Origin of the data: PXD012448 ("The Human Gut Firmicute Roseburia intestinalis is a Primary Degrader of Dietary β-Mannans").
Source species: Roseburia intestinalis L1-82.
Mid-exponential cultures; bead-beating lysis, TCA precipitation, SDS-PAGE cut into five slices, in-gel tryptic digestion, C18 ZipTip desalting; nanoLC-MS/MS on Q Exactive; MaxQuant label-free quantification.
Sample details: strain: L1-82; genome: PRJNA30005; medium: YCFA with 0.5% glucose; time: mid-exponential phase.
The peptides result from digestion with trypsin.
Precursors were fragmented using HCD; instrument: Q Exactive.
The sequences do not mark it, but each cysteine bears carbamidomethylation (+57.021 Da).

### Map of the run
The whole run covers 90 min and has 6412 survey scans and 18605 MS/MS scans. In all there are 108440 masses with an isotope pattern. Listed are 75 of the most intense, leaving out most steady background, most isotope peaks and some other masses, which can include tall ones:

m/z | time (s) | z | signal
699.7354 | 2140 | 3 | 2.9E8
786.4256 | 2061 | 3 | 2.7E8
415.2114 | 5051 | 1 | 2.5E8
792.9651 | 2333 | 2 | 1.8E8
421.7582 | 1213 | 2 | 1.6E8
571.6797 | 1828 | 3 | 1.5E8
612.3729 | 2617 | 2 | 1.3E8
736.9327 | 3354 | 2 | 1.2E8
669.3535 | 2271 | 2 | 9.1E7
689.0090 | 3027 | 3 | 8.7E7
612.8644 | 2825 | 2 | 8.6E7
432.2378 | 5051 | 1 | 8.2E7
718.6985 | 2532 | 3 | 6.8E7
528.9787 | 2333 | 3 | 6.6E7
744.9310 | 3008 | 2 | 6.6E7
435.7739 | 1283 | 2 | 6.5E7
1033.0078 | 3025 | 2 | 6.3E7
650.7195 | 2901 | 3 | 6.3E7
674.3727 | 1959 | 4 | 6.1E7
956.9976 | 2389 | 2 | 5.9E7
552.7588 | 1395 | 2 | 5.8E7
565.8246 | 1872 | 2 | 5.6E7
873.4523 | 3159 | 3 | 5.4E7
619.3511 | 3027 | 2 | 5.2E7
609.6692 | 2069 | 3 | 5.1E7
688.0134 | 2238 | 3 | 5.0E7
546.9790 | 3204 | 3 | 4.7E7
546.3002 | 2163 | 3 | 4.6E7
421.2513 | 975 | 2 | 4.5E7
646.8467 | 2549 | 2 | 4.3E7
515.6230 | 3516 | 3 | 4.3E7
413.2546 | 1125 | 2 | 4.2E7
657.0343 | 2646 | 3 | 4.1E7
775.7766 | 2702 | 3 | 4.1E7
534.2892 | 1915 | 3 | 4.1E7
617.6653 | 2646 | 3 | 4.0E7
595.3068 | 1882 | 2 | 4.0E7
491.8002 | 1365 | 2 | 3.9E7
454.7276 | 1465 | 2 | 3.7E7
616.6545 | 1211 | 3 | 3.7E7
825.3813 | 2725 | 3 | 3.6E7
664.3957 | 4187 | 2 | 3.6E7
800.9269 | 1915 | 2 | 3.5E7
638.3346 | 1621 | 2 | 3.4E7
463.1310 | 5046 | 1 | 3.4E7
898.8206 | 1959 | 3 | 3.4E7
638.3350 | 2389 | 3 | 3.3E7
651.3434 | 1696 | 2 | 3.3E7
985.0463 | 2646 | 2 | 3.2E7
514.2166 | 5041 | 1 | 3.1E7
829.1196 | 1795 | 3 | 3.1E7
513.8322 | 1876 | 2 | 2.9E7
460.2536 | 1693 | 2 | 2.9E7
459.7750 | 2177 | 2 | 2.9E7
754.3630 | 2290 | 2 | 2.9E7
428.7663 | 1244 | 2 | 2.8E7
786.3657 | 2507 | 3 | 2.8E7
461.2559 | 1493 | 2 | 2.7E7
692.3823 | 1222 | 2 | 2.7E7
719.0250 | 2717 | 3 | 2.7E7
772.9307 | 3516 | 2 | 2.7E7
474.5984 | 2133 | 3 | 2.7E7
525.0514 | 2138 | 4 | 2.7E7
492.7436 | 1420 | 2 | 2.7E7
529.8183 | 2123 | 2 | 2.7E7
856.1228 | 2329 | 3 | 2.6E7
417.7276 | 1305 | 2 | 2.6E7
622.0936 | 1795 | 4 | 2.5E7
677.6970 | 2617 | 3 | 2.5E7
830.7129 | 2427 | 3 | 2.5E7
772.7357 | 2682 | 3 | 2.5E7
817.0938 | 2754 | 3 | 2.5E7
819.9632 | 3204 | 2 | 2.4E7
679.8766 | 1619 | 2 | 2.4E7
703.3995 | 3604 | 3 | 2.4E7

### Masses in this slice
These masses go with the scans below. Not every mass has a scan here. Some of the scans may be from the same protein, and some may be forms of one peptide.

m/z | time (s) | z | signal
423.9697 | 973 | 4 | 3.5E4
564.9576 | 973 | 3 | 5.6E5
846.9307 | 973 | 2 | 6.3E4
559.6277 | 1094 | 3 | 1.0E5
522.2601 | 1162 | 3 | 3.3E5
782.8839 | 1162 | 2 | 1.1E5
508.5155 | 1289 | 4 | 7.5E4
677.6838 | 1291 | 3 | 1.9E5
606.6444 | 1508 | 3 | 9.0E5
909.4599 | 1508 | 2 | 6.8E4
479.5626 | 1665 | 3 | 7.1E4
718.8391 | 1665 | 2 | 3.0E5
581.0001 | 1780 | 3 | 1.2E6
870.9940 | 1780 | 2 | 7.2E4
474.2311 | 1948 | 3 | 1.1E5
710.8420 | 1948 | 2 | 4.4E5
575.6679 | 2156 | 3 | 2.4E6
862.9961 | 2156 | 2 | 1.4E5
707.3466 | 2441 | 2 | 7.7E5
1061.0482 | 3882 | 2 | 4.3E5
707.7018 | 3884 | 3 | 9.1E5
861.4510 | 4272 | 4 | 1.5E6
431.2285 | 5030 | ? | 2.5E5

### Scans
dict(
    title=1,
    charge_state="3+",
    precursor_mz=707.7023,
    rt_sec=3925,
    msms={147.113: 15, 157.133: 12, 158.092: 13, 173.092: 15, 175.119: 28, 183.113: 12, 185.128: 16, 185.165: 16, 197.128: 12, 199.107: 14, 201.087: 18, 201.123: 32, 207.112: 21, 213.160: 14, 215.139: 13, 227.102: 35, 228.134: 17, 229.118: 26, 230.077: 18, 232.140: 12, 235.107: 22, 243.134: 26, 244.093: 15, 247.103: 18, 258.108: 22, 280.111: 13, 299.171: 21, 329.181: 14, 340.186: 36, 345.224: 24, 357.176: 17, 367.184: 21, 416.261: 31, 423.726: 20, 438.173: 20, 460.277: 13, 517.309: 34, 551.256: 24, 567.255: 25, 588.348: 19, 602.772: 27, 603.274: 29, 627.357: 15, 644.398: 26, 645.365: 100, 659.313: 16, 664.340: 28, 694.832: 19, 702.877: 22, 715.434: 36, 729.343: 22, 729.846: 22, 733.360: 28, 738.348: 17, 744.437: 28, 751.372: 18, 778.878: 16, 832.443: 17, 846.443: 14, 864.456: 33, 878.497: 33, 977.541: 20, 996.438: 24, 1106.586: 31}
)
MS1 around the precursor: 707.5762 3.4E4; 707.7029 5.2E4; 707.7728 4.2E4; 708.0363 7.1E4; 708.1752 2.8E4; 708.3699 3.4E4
Peak identities: 230.077 y2-NH3, 247.103 y2, 299.171 INA internal, 357.176 DQL internal, 367.184 b7-H2O²⁺, 423.726 b8-H2O²⁺, 438.173 b4, 551.256 b5, 664.340 b6, 702.877 b13²⁺, 733.360 b7-H2O, 751.372 b7, 846.443 b8-H2O, 864.456 b8, 977.541 b9, 1106.586 b10
Interpretation: HGDQLISLLEINALVEENN
Certainty: secure
From: CheW-like protein (cheW_2, C7GBT3)

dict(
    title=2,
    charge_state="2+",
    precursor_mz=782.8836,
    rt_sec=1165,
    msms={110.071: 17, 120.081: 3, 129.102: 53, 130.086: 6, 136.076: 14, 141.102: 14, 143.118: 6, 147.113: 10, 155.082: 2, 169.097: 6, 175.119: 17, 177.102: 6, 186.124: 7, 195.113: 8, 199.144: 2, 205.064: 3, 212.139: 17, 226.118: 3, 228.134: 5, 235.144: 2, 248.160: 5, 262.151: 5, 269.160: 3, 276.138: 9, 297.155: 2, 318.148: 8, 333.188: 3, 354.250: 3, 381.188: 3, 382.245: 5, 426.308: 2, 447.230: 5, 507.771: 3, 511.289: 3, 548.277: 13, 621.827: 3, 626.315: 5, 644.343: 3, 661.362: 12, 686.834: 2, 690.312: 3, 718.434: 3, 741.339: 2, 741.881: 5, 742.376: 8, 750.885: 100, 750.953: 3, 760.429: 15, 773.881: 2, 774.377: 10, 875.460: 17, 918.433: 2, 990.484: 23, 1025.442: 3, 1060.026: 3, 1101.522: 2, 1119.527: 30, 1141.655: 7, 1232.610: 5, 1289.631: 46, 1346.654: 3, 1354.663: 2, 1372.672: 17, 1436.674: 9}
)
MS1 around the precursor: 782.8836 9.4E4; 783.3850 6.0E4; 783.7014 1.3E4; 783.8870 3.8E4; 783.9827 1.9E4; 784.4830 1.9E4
Peak identities: 175.119 y1, 212.139 b2-CH4SO, 262.151 y2, 269.160 b3-CH4SO, 276.138 b2, 318.148 M(ox)GL internal, 333.188 y3, 382.245 b4-CH4SO, 447.230 y4, 511.289 b5-CH4SO, 548.277 y5, 626.315 b6-CH4SO, 661.362 y6, 690.312 b6, 741.339 b7-CH4SO, 750.885 p-CH4SO²⁺, 760.429 y7, 773.881 p-H2O²⁺, 774.377 p-NH3²⁺, 875.460 y8, 990.484 y9, 1119.527 y10, 1232.610 y11, 1289.631 y12, 1372.672 y13-CH4SO, 1436.674 y13
Interpretation: KM(ox)GLEDDVLTNASR
Certainty: secure
From: CheW-like protein (cheW_2, C7GBT3)

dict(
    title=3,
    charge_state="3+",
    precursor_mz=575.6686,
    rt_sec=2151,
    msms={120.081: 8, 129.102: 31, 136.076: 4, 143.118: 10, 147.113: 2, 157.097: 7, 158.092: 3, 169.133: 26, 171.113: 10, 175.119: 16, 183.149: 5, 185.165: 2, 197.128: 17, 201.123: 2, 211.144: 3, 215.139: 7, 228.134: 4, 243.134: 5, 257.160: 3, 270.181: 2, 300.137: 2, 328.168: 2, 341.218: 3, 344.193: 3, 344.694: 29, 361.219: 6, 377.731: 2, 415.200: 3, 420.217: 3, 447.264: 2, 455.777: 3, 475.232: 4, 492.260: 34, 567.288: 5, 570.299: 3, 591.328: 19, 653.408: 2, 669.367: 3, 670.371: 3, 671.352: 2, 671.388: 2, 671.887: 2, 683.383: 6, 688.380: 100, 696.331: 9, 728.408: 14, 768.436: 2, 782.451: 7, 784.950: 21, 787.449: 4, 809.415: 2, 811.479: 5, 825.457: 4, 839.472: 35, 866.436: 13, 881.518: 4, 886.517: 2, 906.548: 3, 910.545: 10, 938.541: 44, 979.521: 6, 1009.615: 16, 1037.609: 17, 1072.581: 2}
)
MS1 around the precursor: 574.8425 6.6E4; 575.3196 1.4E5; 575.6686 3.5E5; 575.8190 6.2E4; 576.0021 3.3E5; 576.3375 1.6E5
Peak identities: 129.102 a2, 157.097 b2, 158.092 y1-NH3, 169.133 VP-CO internal, 175.119 y1, 197.128 VP internal, 228.134 IN internal, 257.160 y2-NH3, 270.181 b3, 328.168 PVM internal, 341.218 INL internal, 344.193 y3-NH3, 344.694 y6²⁺, 361.219 y3, 415.200 PVMS internal, 475.232 y4-NH3, 492.260 y4, 591.328 y5, 653.408 b6, 670.371 y6-H2O, 671.352 y6-NH3, 671.388 y12²⁺, 671.887 y12²⁺ iso1, 688.380 y6, 728.408 y13²⁺, 784.950 y14²⁺, 787.449 y7, 811.479 a8, 839.472 b8, 886.517 y8, 910.545 a9, 938.541 b9, 1009.615 a10, 1037.609 b10, 1072.581 y10
Interpretation: GVINLRGEVVPVMSVR
Certainty: secure
From: CheW-like protein (cheW_2, C7GBT3)

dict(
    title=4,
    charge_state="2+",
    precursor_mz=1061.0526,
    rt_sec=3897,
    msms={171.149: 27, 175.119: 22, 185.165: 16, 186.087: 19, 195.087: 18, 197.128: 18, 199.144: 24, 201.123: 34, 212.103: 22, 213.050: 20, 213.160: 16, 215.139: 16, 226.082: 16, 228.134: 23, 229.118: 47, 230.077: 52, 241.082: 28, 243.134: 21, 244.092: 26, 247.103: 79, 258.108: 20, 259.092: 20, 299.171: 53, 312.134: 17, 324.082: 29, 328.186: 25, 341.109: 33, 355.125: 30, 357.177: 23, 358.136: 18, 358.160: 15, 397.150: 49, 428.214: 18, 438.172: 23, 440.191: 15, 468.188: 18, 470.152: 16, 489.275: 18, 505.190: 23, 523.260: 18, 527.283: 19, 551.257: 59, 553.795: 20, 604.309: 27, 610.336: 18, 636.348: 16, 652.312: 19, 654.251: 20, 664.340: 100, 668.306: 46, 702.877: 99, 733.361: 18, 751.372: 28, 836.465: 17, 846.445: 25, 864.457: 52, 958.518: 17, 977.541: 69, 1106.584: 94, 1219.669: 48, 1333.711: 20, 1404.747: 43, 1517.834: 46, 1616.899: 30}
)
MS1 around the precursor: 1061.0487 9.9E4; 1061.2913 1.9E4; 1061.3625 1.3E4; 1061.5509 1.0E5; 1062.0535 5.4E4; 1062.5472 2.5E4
The same neutral mass as scan 1, in a different charge state and at about the same time. Recurring here: scan 1's b5, b6, b7, b8, b9, b10, b13²⁺ and y2.
Peak identities: 185.165 LV-CO internal, 186.087 NA internal, 195.087 b2, 201.123 IS internal, 213.160 LV internal, 215.139 LE-CO internal, 228.134 IN internal, 229.118 VE internal, 230.077 y2-NH3, 241.082 EE-H2O internal, 243.134 LE internal, 244.092 DQ internal, 247.103 y2, 259.092 EE internal, 299.171 INA internal, 357.177 DQL internal, 358.136 y3-H2O, 358.160 VEE internal, 428.214 EINA internal, 438.172 b4, 489.275 b9²⁺, 505.190 y4, 523.260 a5, 551.257 b5, 553.795 b10²⁺, 610.336 b11²⁺, 636.348 a6, 664.340 b6, 702.877 b13²⁺, 733.361 b7-H2O, 751.372 b7, 836.465 a8, 846.445 b8-H2O, 864.457 b8, 977.541 b9, 1106.584 b10, 1219.669 b11, 1333.711 b12, 1404.747 b13, 1517.834 b14, 1616.899 b15
Interpretation: HGDQLISLLEINALVEENN
Certainty: secure
From: CheW-like protein (cheW_2, C7GBT3)

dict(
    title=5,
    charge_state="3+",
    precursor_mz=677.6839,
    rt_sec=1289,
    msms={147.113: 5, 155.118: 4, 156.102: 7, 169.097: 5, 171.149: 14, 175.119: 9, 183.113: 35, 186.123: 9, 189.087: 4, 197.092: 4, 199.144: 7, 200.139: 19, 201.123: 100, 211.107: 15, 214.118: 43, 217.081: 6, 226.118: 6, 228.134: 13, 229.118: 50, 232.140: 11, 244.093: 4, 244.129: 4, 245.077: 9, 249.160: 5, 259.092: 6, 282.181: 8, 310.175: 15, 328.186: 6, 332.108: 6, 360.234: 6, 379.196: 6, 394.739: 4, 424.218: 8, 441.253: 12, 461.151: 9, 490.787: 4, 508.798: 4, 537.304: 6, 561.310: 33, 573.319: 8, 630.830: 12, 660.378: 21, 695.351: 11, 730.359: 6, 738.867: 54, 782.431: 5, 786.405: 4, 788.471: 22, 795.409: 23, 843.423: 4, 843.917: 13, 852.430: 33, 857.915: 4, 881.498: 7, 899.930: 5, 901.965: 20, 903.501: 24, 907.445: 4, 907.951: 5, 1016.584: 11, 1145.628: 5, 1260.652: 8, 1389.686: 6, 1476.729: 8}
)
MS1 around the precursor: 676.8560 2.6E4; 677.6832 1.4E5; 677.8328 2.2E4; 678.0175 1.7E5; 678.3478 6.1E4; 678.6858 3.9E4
Peak identities: 171.149 VV-CO internal, 175.119 y1, 186.123 KG internal, 189.087 SE-CO internal, 199.144 VV internal, 200.139 NL-CO internal, 201.123 a2, 211.107 b2-H2O, 214.118 VN internal, 217.081 SE internal, 228.134 NL internal, 229.118 b2, 232.140 y2, 244.129 DK internal, 245.077 ED internal, 310.175 b3-H2O, 328.186 b3, 332.108 SED internal, 360.234 y3, 394.739 y7²⁺, 424.218 b4-H2O, 461.151 SEDE internal, 508.798 y9²⁺, 537.304 b5-H2O, 561.310 y5, 573.319 y10²⁺, 630.830 y11²⁺, 660.378 y6, 695.351 y12²⁺, 730.359 y13-NH3²⁺, 738.867 y13²⁺, 786.405 y14-H2O²⁺, 788.471 y7, 795.409 y14²⁺, 843.423 y15-H2O²⁺, 843.917 y15-NH3²⁺, 852.430 y15²⁺, 901.965 y16²⁺, 903.501 y8, 1016.584 y9, 1145.628 y10, 1260.652 y11, 1389.686 y12, 1476.729 y13
Interpretation: EVVNLSEDEIDKVSNKGR
Certainty: secure
From: CheW-like protein (cheW_2, C7GBT3)

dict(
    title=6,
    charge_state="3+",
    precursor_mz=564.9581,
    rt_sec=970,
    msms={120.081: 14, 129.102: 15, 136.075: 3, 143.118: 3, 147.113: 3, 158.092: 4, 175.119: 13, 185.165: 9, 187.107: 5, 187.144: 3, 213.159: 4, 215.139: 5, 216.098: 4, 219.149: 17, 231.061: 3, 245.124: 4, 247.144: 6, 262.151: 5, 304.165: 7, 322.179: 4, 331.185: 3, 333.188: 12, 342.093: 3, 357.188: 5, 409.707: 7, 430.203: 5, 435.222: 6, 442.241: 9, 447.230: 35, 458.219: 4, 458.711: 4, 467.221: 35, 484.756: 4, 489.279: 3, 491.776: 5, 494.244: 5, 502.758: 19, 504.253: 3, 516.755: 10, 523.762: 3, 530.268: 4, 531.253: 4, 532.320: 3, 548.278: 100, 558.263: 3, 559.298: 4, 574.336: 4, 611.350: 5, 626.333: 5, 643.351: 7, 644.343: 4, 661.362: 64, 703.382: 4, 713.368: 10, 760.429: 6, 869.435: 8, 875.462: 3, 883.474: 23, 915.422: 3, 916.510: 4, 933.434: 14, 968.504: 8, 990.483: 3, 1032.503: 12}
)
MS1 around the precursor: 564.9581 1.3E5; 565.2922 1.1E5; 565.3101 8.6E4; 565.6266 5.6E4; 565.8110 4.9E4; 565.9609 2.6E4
Compared with scan 2, this peptide measures about 128.10 Da heavier. The peaks in common include scan 2's y2, y3, y4, y5, y6, y7, y8 and y9.
Peak identities: 129.102 b2²⁺, 158.092 y1-NH3, 175.119 y1, 185.165 VL-CO internal, 187.144 LT-CO internal, 213.159 VL internal, 215.139 LT internal, 216.098 TN internal, 231.061 DD internal, 245.124 y2-NH3, 262.151 y2, 322.179 y6-H2O²⁺, 331.185 y6²⁺, 333.188 y3, 409.707 b7²⁺, 430.203 y4-NH3, 447.230 y4, 458.219 b8-H2O²⁺, 458.711 b8-NH3²⁺, 467.221 b8²⁺, 516.755 b9²⁺, 530.268 y5-H2O, 531.253 y5-NH3, 548.278 y5, 574.336 b5, 643.351 y6-H2O, 661.362 y6, 703.382 b6, 760.429 y7, 869.435 b8-CH4SO, 875.462 y8, 915.422 b8-H2O, 933.434 b8, 968.504 b9-CH4SO, 990.483 y9, 1032.503 b9
Interpretation: KKM(ox)GLEDDVLTNASR
Certainty: secure
From: CheW-like protein (cheW_2, C7GBT3)
Apparently also in the isolation window: FVGLSHNTVR (2+, m/z 565.31): 247.144 b2, 304.165 b3, 489.279 y4, 626.333 y5, 713.368 y6, 883.474 y8

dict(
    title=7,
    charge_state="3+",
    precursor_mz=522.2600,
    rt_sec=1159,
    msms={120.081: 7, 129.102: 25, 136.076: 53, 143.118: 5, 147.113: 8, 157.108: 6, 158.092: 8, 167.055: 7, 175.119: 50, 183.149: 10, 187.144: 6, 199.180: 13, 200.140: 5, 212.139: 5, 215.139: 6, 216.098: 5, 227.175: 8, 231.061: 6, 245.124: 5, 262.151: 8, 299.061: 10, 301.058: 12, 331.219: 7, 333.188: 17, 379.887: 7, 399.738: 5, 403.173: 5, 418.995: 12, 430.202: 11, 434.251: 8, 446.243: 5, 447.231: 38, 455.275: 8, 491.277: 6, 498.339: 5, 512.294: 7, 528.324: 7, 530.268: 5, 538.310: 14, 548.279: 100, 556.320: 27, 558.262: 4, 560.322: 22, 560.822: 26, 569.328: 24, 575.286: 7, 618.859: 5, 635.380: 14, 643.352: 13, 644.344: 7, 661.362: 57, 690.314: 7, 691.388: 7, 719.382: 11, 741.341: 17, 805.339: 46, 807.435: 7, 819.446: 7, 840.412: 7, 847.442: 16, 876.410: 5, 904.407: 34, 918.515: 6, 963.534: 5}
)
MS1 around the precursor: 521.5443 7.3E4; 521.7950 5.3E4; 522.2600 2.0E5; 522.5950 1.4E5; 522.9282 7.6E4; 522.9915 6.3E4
Same neutral mass as scan 2, at another charge and at about the same time. The peaks in common include scan 2's b6, y1, y2, y3, y4, y5 and y6.
Peak identities: 157.108 y1-H2O, 158.092 y1-NH3, 175.119 y1, 187.144 LT-CO internal, 212.139 b2-CH4SO, 215.139 LT internal, 216.098 TN internal, 231.061 DD internal, 245.124 y2-NH3, 262.151 y2, 333.188 y3, 403.173 b7²⁺, 430.202 y4-NH3, 446.243 b4, 447.231 y4, 530.268 y5-H2O, 548.279 y5, 558.262 b5-NH3, 575.286 b5, 643.352 y6-H2O, 661.362 y6, 690.314 b6, 741.341 b7-CH4SO, 805.339 b7, 840.412 b8-CH4SO, 876.410 a8, 904.407 b8
Interpretation: KM(ox)GLEDDVLTNASR
Certainty: secure
From: CheW-like protein (cheW_2, C7GBT3)
Apparently also in the isolation window: RIGGATYQVPIEVRPDRR (4+, m/z 521.54): 331.219 y2, 455.275 b5, 556.320 b6, 719.382 b7, 847.442 b8

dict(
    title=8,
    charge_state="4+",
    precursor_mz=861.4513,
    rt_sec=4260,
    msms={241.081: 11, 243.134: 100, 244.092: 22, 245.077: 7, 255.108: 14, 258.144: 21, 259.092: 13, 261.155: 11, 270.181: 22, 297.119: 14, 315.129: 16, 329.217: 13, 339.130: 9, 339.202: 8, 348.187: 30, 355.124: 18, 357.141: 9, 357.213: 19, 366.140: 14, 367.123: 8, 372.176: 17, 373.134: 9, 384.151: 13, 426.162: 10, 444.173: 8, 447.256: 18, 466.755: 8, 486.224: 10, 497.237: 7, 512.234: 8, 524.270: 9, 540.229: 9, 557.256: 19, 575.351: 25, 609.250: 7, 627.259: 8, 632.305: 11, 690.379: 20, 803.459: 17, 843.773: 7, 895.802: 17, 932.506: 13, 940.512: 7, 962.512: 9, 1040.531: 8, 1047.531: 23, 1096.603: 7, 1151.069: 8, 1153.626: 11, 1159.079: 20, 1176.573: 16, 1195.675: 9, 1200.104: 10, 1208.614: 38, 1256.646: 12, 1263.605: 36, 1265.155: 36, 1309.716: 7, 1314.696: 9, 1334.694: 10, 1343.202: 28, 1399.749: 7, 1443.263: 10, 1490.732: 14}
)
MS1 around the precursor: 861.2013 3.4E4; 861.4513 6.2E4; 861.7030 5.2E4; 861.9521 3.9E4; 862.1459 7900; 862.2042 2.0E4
Peak identities: 241.081 EE-H2O internal, 243.134 b2, 244.092 EN internal, 245.077 DE internal, 258.144 SLG internal, 259.092 EE internal, 261.155 y2, 270.181 LGV internal, 297.119 ENA-H2O internal, 315.129 ENA internal, 348.187 y3, 355.124 EEN-H2O internal, 357.213 IDK internal, 372.176 b3, 373.134 EEN internal, 444.173 EENA internal, 447.256 y4, 466.755 y8²⁺, 486.224 b4, 524.270 y9²⁺, 540.229 b5-NH3, 557.256 b5, 575.351 y5, 627.259 b6-NH3, 632.305 y11²⁺, 690.379 y6, 803.459 y7, 843.773 y22³⁺, 895.802 y24³⁺, 932.506 y8, 962.512 y26³⁺, 1047.531 y9, 1159.079 y20²⁺, 1176.573 y10, 1200.104 y21-NH3²⁺, 1208.614 y21²⁺, 1256.646 y22-NH3²⁺, 1263.605 y11, 1265.155 y22²⁺, 1314.696 y23²⁺, 1334.694 y24-NH3²⁺, 1343.202 y24²⁺, 1399.749 y25²⁺, 1443.263 y26²⁺, 1490.732 y13
Interpretation: LEENASLGVIVDEVREVVNLSEDEIDKVSNK isolated at M+1
Certainty: secure
From: CheW-like protein (cheW_2, C7GBT3)

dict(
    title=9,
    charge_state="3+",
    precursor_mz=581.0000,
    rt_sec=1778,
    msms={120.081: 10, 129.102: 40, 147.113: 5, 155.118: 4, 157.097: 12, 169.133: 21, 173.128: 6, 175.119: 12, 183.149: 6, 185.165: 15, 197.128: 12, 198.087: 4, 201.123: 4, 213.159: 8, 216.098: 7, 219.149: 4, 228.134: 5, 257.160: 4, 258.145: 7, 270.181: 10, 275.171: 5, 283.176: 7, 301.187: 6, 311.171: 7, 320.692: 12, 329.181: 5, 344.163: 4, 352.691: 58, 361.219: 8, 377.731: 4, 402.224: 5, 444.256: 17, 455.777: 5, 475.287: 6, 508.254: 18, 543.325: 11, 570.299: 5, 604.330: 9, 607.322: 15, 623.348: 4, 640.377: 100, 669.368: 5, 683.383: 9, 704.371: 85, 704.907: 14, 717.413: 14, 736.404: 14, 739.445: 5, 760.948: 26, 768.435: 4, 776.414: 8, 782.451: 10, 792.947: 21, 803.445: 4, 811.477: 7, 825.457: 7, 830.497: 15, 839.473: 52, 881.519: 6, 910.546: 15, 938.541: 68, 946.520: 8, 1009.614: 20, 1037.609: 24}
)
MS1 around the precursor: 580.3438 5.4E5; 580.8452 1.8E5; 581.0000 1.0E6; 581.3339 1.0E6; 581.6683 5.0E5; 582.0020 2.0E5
Against scan 3, this peptide measures about 15.99 Da heavier. Shared peaks include that scan's b2, b3, b8, b9, b10, y1 and y3. Shifted by that mass, divided by the ion's charge: that scan's y4 to 508.254, y5 to 607.322, y6 to 704.371, y6²⁺ to 352.691, y7 to 803.445.
Peak identities: 129.102 a2, 157.097 b2, 169.133 VP-CO internal, 175.119 y1, 185.165 VI-CO internal, 197.128 VP internal, 213.159 VI internal, 228.134 IN internal, 257.160 y2-NH3, 270.181 b3, 320.692 y6-CH4SO²⁺, 344.163 PVM(ox) internal, 352.691 y6²⁺, 361.219 y3, 402.224 y7²⁺, 444.256 y4-CH4SO, 508.254 y4, 543.325 y5-CH4SO, 607.322 y5, 640.377 y6-CH4SO, 704.371 y6, 736.404 y13²⁺, 739.445 y7-CH4SO, 760.948 y14-CH4SO²⁺, 792.947 y14²⁺, 803.445 y7, 811.477 a8, 839.473 b8, 910.546 a9, 938.541 b9, 1009.614 a10, 1037.609 b10
Interpretation: GVINLRGEVVPVM(ox)SVR
Certainty: secure
From: CheW-like protein (cheW_2, C7GBT3)
Apparently also in the isolation window: AGSILIESIQK (2+, m/z 579.84): 147.113 y1, 216.098 b3, 275.171 y2, 329.181 b4, 475.287 y4, 604.330 y5, 717.413 y6, 830.497 y7

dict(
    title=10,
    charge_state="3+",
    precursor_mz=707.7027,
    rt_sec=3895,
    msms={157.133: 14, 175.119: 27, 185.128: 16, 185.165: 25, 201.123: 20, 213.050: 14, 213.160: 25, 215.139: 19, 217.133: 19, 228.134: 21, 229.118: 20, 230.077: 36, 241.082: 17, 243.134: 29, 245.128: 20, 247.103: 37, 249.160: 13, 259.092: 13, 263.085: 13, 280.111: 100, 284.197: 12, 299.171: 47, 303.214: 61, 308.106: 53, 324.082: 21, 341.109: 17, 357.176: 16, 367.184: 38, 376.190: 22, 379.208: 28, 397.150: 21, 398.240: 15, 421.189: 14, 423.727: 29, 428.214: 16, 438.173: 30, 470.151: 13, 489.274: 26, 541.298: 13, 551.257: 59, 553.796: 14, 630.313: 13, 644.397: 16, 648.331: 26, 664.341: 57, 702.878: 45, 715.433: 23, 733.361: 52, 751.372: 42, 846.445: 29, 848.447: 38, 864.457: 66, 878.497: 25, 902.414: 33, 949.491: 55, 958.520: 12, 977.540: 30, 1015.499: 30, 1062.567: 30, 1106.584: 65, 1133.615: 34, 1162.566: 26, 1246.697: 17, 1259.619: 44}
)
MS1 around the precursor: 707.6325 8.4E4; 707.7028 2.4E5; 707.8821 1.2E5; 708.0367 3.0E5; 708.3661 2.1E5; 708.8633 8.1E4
The same precursor as scan 1 and at about the same time. Recurring here: that scan's b5, b6, b7, b8, b9, b10, b13²⁺ and y2.
Peak identities: 230.077 y2-NH3, 247.103 y2, 284.197 ALV internal, 299.171 INA internal, 357.176 DQL internal, 367.184 b7-H2O²⁺, 376.190 b7²⁺, 398.240 NALV internal, 423.727 b8-H2O²⁺, 428.214 EINA internal, 438.173 b4, 489.274 b9²⁺, 551.257 b5, 553.796 b10²⁺, 664.341 b6, 702.878 b13²⁺, 733.361 b7-H2O, 751.372 b7, 846.445 b8-H2O, 864.457 b8, 902.414 y8, 977.540 b9, 1015.499 y9, 1106.584 b10
Interpretation: HGDQLISLLEINALVEENN
Certainty: secure
From: CheW-like protein (cheW_2, C7GBT3)

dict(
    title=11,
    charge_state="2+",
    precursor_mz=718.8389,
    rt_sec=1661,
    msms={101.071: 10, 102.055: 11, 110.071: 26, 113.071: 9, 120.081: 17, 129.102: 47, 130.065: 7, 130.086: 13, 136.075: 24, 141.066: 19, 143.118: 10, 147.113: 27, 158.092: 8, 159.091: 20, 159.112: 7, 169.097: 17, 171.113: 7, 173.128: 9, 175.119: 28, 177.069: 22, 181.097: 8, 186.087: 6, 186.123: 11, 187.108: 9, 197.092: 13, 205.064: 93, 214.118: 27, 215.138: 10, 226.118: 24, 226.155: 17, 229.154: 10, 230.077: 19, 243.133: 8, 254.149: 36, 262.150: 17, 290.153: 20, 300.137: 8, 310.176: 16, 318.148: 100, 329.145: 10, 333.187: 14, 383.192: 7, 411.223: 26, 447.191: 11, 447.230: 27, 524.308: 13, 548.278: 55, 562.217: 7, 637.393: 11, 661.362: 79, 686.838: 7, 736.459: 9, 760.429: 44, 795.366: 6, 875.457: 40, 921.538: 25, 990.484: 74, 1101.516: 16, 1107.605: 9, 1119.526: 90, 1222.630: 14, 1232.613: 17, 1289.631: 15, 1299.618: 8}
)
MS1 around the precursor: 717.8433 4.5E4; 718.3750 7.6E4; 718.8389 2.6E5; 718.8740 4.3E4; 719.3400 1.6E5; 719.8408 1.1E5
Against scan 2, the neutral mass is about 128.09 Da lighter. Recurring here: scan 2's y5, y6, y7, y8, y9, y10, y11 and y12. Shifted by that mass: scan 2's b6 to 562.217 (b5 here).
Peak identities: 102.055 E immonium, 141.066 b2-CH4SO, 143.118 GL-CO internal, 158.092 y1-NH3, 171.113 GL internal, 175.119 y1, 177.069 a2, 186.087 NA internal, 205.064 b2, 215.138 LT internal, 243.133 LE internal, 254.149 b3-CH4SO, 262.150 y2, 290.153 a3, 300.137 b3-H2O, 318.148 b3, 333.187 y3, 383.192 b4-CH4SO, 447.191 b4, 447.230 y4, 548.278 y5, 562.217 b5, 661.362 y6, 686.838 p-CH4SO²⁺, 760.429 y7, 875.457 y8, 990.484 y9, 1101.516 y10-H2O, 1119.526 y10, 1232.613 y11, 1289.631 y12
Interpretation: M(ox)GLEDDVLTNASR
Certainty: secure
From: CheW-like protein (cheW_2, C7GBT3)
Apparently also in the isolation window: VNDGEGQVLLTYK (2+, m/z 718.38): 147.113 y1, 214.118 b2, 310.176 y2, 329.145 b3, 411.223 y3, 524.308 y4, 637.393 y5, 736.459 y6, 921.538 y8, 1107.605 y10, 1222.630 y11

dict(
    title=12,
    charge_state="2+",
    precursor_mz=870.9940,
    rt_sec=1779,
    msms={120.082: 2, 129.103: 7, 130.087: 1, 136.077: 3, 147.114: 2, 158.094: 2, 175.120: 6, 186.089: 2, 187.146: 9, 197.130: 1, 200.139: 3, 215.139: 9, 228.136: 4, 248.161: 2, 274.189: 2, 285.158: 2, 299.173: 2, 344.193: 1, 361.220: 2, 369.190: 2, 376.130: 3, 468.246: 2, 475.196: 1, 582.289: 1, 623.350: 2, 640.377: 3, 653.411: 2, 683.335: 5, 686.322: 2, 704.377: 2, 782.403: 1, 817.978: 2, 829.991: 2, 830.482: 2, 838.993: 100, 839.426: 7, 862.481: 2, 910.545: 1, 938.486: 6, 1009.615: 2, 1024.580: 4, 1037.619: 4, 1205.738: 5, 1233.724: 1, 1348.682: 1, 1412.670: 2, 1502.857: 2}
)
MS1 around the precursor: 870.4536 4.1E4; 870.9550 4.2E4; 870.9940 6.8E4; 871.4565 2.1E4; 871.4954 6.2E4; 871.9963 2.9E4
The same neutral mass as scan 9, in a different charge state and at about the same time. Recurring here: scan 9's b10, y1, y3 and y6.
Peak identities: 129.103 a2, 158.094 y1-NH3, 175.120 y1, 274.189 y2, 344.193 y3-NH3, 361.220 y3, 640.377 y6-CH4SO, 653.411 b6, 704.377 y6, 838.993 p-CH4SO²⁺, 862.481 p-NH3²⁺, 1009.615 a10, 1024.580 y10-CH4SO, 1037.619 b10, 1205.738 a12, 1233.724 b12
Interpretation: GVINLRGEVVPVM(ox)SVR
Certainty: probable
From: CheW-like protein (cheW_2, C7GBT3)

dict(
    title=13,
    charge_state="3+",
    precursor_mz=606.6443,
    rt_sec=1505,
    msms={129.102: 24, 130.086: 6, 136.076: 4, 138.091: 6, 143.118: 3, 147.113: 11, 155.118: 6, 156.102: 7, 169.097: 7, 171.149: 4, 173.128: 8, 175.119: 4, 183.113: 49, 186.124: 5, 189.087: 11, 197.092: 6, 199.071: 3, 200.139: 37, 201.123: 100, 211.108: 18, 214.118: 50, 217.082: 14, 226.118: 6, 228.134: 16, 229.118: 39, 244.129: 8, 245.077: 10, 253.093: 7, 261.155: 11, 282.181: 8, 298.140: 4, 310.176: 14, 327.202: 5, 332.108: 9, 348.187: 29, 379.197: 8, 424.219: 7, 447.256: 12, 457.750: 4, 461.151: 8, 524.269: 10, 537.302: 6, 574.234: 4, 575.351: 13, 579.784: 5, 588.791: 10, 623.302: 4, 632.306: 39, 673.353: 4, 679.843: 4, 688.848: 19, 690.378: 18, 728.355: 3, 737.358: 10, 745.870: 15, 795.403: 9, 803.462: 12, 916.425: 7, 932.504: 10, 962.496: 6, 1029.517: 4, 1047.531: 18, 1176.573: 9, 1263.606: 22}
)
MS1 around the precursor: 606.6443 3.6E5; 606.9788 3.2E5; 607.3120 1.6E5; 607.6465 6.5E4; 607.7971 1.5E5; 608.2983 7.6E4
Relative to scan 5, this peptide measures about 213.12 Da lighter. The peaks in common include that scan's b2. Moved by the same mass: that scan's y3 to 147.113 (y1 here), y5 to 348.187 (y3 here), y6 to 447.256 (y4 here), y7 to 575.351 (y5 here), y8 to 690.378 (y6 here).
Peak identities: 129.102 y1-H2O, 130.086 y1-NH3, 147.113 y1, 186.124 VN-CO internal, 189.087 SE-CO internal, 199.071 SE-H2O internal, 200.139 NL-CO internal, 201.123 a2, 211.108 b2-H2O, 214.118 VN internal, 217.082 SE internal, 228.134 NL internal, 229.118 b2, 244.129 y2-NH3, 245.077 ED internal, 261.155 y2, 310.176 b3-H2O, 327.202 VNL internal, 332.108 SED internal, 348.187 y3, 424.219 b4-H2O, 447.256 y4, 457.750 y8-H2O²⁺, 461.151 SEDE internal, 524.269 y9²⁺, 537.302 b5-H2O, 575.351 y5, 579.784 y10-H2O²⁺, 588.791 y10²⁺, 623.302 y11-H2O²⁺, 632.306 y11²⁺, 673.353 y6-NH3, 679.843 y12-H2O²⁺, 688.848 y12²⁺, 690.378 y6, 737.358 y13-NH3²⁺, 745.870 y13²⁺, 795.403 y14²⁺, 803.462 y7, 932.504 y8, 1029.517 y9-H2O, 1047.531 y9, 1176.573 y10, 1263.606 y11
Interpretation: EVVNLSEDEIDKVSNK
Certainty: secure
From: CheW-like protein (cheW_2, C7GBT3)

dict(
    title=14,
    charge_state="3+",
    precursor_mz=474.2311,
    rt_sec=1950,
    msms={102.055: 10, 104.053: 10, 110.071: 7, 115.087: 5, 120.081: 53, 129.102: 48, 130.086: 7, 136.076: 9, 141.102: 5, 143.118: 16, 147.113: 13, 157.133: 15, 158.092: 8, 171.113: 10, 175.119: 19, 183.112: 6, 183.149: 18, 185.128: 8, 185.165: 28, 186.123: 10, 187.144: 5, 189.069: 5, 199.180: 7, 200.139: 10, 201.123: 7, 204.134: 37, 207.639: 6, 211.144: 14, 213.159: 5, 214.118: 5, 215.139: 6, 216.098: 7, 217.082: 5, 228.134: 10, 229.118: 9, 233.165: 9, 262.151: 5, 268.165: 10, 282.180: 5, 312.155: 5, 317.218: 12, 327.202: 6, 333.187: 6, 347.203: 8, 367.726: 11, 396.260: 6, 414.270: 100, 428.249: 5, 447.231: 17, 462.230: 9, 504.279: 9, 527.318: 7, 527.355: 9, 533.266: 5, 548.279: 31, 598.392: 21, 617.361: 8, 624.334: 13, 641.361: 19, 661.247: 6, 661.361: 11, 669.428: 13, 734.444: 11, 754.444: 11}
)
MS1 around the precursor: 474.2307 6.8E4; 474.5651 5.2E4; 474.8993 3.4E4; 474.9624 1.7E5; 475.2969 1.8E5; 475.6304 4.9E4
Relative to scan 11, this peptide measures about 15.99 Da lighter. Recurring here: scan 11's y1, y2, y3, y4, y5 and y6. Moved by the same mass: scan 11's b2 to 189.069.
Peak identities: 102.055 E immonium, 104.053 M immonium, 158.092 y1-NH3, 175.119 y1, 189.069 b2, 262.151 y2, 333.187 y3, 447.231 y4, 548.279 y5, 661.247 b6, 661.361 y6
Interpretation: MGLEDDVLTNASR
Certainty: probable
From: CheW-like protein (cheW_2, C7GBT3)

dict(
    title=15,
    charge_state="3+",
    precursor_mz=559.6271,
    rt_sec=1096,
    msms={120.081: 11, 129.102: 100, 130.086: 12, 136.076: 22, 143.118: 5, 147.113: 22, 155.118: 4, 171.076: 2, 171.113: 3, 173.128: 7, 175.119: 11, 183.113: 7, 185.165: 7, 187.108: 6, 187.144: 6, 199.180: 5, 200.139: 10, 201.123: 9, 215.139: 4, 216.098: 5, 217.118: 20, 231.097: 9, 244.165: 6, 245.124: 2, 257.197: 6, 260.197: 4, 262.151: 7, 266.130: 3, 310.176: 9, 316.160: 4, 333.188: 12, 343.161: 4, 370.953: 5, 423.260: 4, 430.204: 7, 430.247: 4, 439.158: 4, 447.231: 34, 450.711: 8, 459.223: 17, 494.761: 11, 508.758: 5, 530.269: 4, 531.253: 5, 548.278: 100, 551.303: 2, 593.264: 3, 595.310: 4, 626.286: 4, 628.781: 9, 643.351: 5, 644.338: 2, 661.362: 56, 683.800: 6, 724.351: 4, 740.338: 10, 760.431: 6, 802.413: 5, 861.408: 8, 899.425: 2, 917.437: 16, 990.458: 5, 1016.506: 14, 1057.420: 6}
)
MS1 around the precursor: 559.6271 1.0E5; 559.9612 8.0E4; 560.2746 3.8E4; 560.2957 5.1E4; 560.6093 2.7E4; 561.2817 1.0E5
Against scan 6, this peptide measures about 15.99 Da lighter. Shared peaks include that scan's b2²⁺, y1, y2, y3, y4, y5, y6 and y7. Moved by the same mass, divided by the ion's charge: scan 6's b8 to 917.437, b8²⁺ to 459.223, b9 to 1016.506, b9²⁺ to 508.758.
Peak identities: 129.102 b2²⁺, 143.118 GL-CO internal, 171.113 GL internal, 175.119 y1, 187.144 LT-CO internal, 215.139 LT internal, 216.098 TN internal, 245.124 y2-NH3, 257.197 b2, 262.151 y2, 266.130 y5-NH3²⁺, 316.160 y3-NH3, 333.188 y3, 430.204 y4-NH3, 430.247 KMGL internal, 447.231 y4, 450.711 b8-NH3²⁺, 459.223 b8²⁺, 508.758 b9²⁺, 530.269 y5-H2O, 531.253 y5-NH3, 548.278 y5, 643.351 y6-H2O, 644.338 y6-NH3, 661.362 y6, 760.431 y7, 802.413 b7, 899.425 b8-H2O, 917.437 b8, 1016.506 b9
Interpretation: KKMGLEDDVLTNASR
Certainty: secure
From: CheW-like protein (cheW_2, C7GBT3)

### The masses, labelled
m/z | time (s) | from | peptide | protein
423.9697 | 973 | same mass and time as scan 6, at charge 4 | KKM(ox)GLEDDVLTNASR | CheW-like protein (C7GBT3)
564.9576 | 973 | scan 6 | KKM(ox)GLEDDVLTNASR | CheW-like protein (C7GBT3)
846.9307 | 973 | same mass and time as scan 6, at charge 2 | KKM(ox)GLEDDVLTNASR | CheW-like protein (C7GBT3)
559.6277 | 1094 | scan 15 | KKMGLEDDVLTNASR | CheW-like protein (C7GBT3)
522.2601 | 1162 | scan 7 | KM(ox)GLEDDVLTNASR | CheW-like protein (C7GBT3)
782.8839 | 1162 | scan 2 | KM(ox)GLEDDVLTNASR | CheW-like protein (C7GBT3)
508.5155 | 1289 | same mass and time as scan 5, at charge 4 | EVVNLSEDEIDKVSNKGR | CheW-like protein (C7GBT3)
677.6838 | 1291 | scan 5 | EVVNLSEDEIDKVSNKGR | CheW-like protein (C7GBT3)
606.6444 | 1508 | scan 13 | EVVNLSEDEIDKVSNK | CheW-like protein (C7GBT3)
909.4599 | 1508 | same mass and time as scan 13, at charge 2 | EVVNLSEDEIDKVSNK | CheW-like protein (C7GBT3)
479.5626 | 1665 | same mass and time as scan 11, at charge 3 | M(ox)GLEDDVLTNASR | CheW-like protein (C7GBT3)
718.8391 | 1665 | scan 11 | M(ox)GLEDDVLTNASR | CheW-like protein (C7GBT3)
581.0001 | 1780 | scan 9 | GVINLRGEVVPVM(ox)SVR | CheW-like protein (C7GBT3)
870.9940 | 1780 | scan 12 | GVINLRGEVVPVM(ox)SVR | CheW-like protein (C7GBT3)
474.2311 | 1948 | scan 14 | MGLEDDVLTNASR | CheW-like protein (C7GBT3)
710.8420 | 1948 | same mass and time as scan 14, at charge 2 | MGLEDDVLTNASR | CheW-like protein (C7GBT3)
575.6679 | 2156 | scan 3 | GVINLRGEVVPVMSVR | CheW-like protein (C7GBT3)
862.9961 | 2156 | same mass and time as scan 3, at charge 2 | GVINLRGEVVPVMSVR | CheW-like protein (C7GBT3)
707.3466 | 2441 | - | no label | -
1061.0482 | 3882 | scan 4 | HGDQLISLLEINALVEENN | CheW-like protein (C7GBT3)
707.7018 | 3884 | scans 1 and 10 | HGDQLISLLEINALVEENN | CheW-like protein (C7GBT3)
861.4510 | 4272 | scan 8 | LEENASLGVIVDEVREVVNLSEDEIDKVSNK isolated at M+1 | CheW-like protein (C7GBT3)
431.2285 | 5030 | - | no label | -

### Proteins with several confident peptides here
- Scans 1, 2, 3, 4, 5, 6, 7, 8, 9, 10, 11, 12, 13, 14 and 15: 8 peptides of CheW-like protein (cheW_2, C7GBT3). These scans cover residues 54-84, 90-122 and 130-148 of its 148 residues.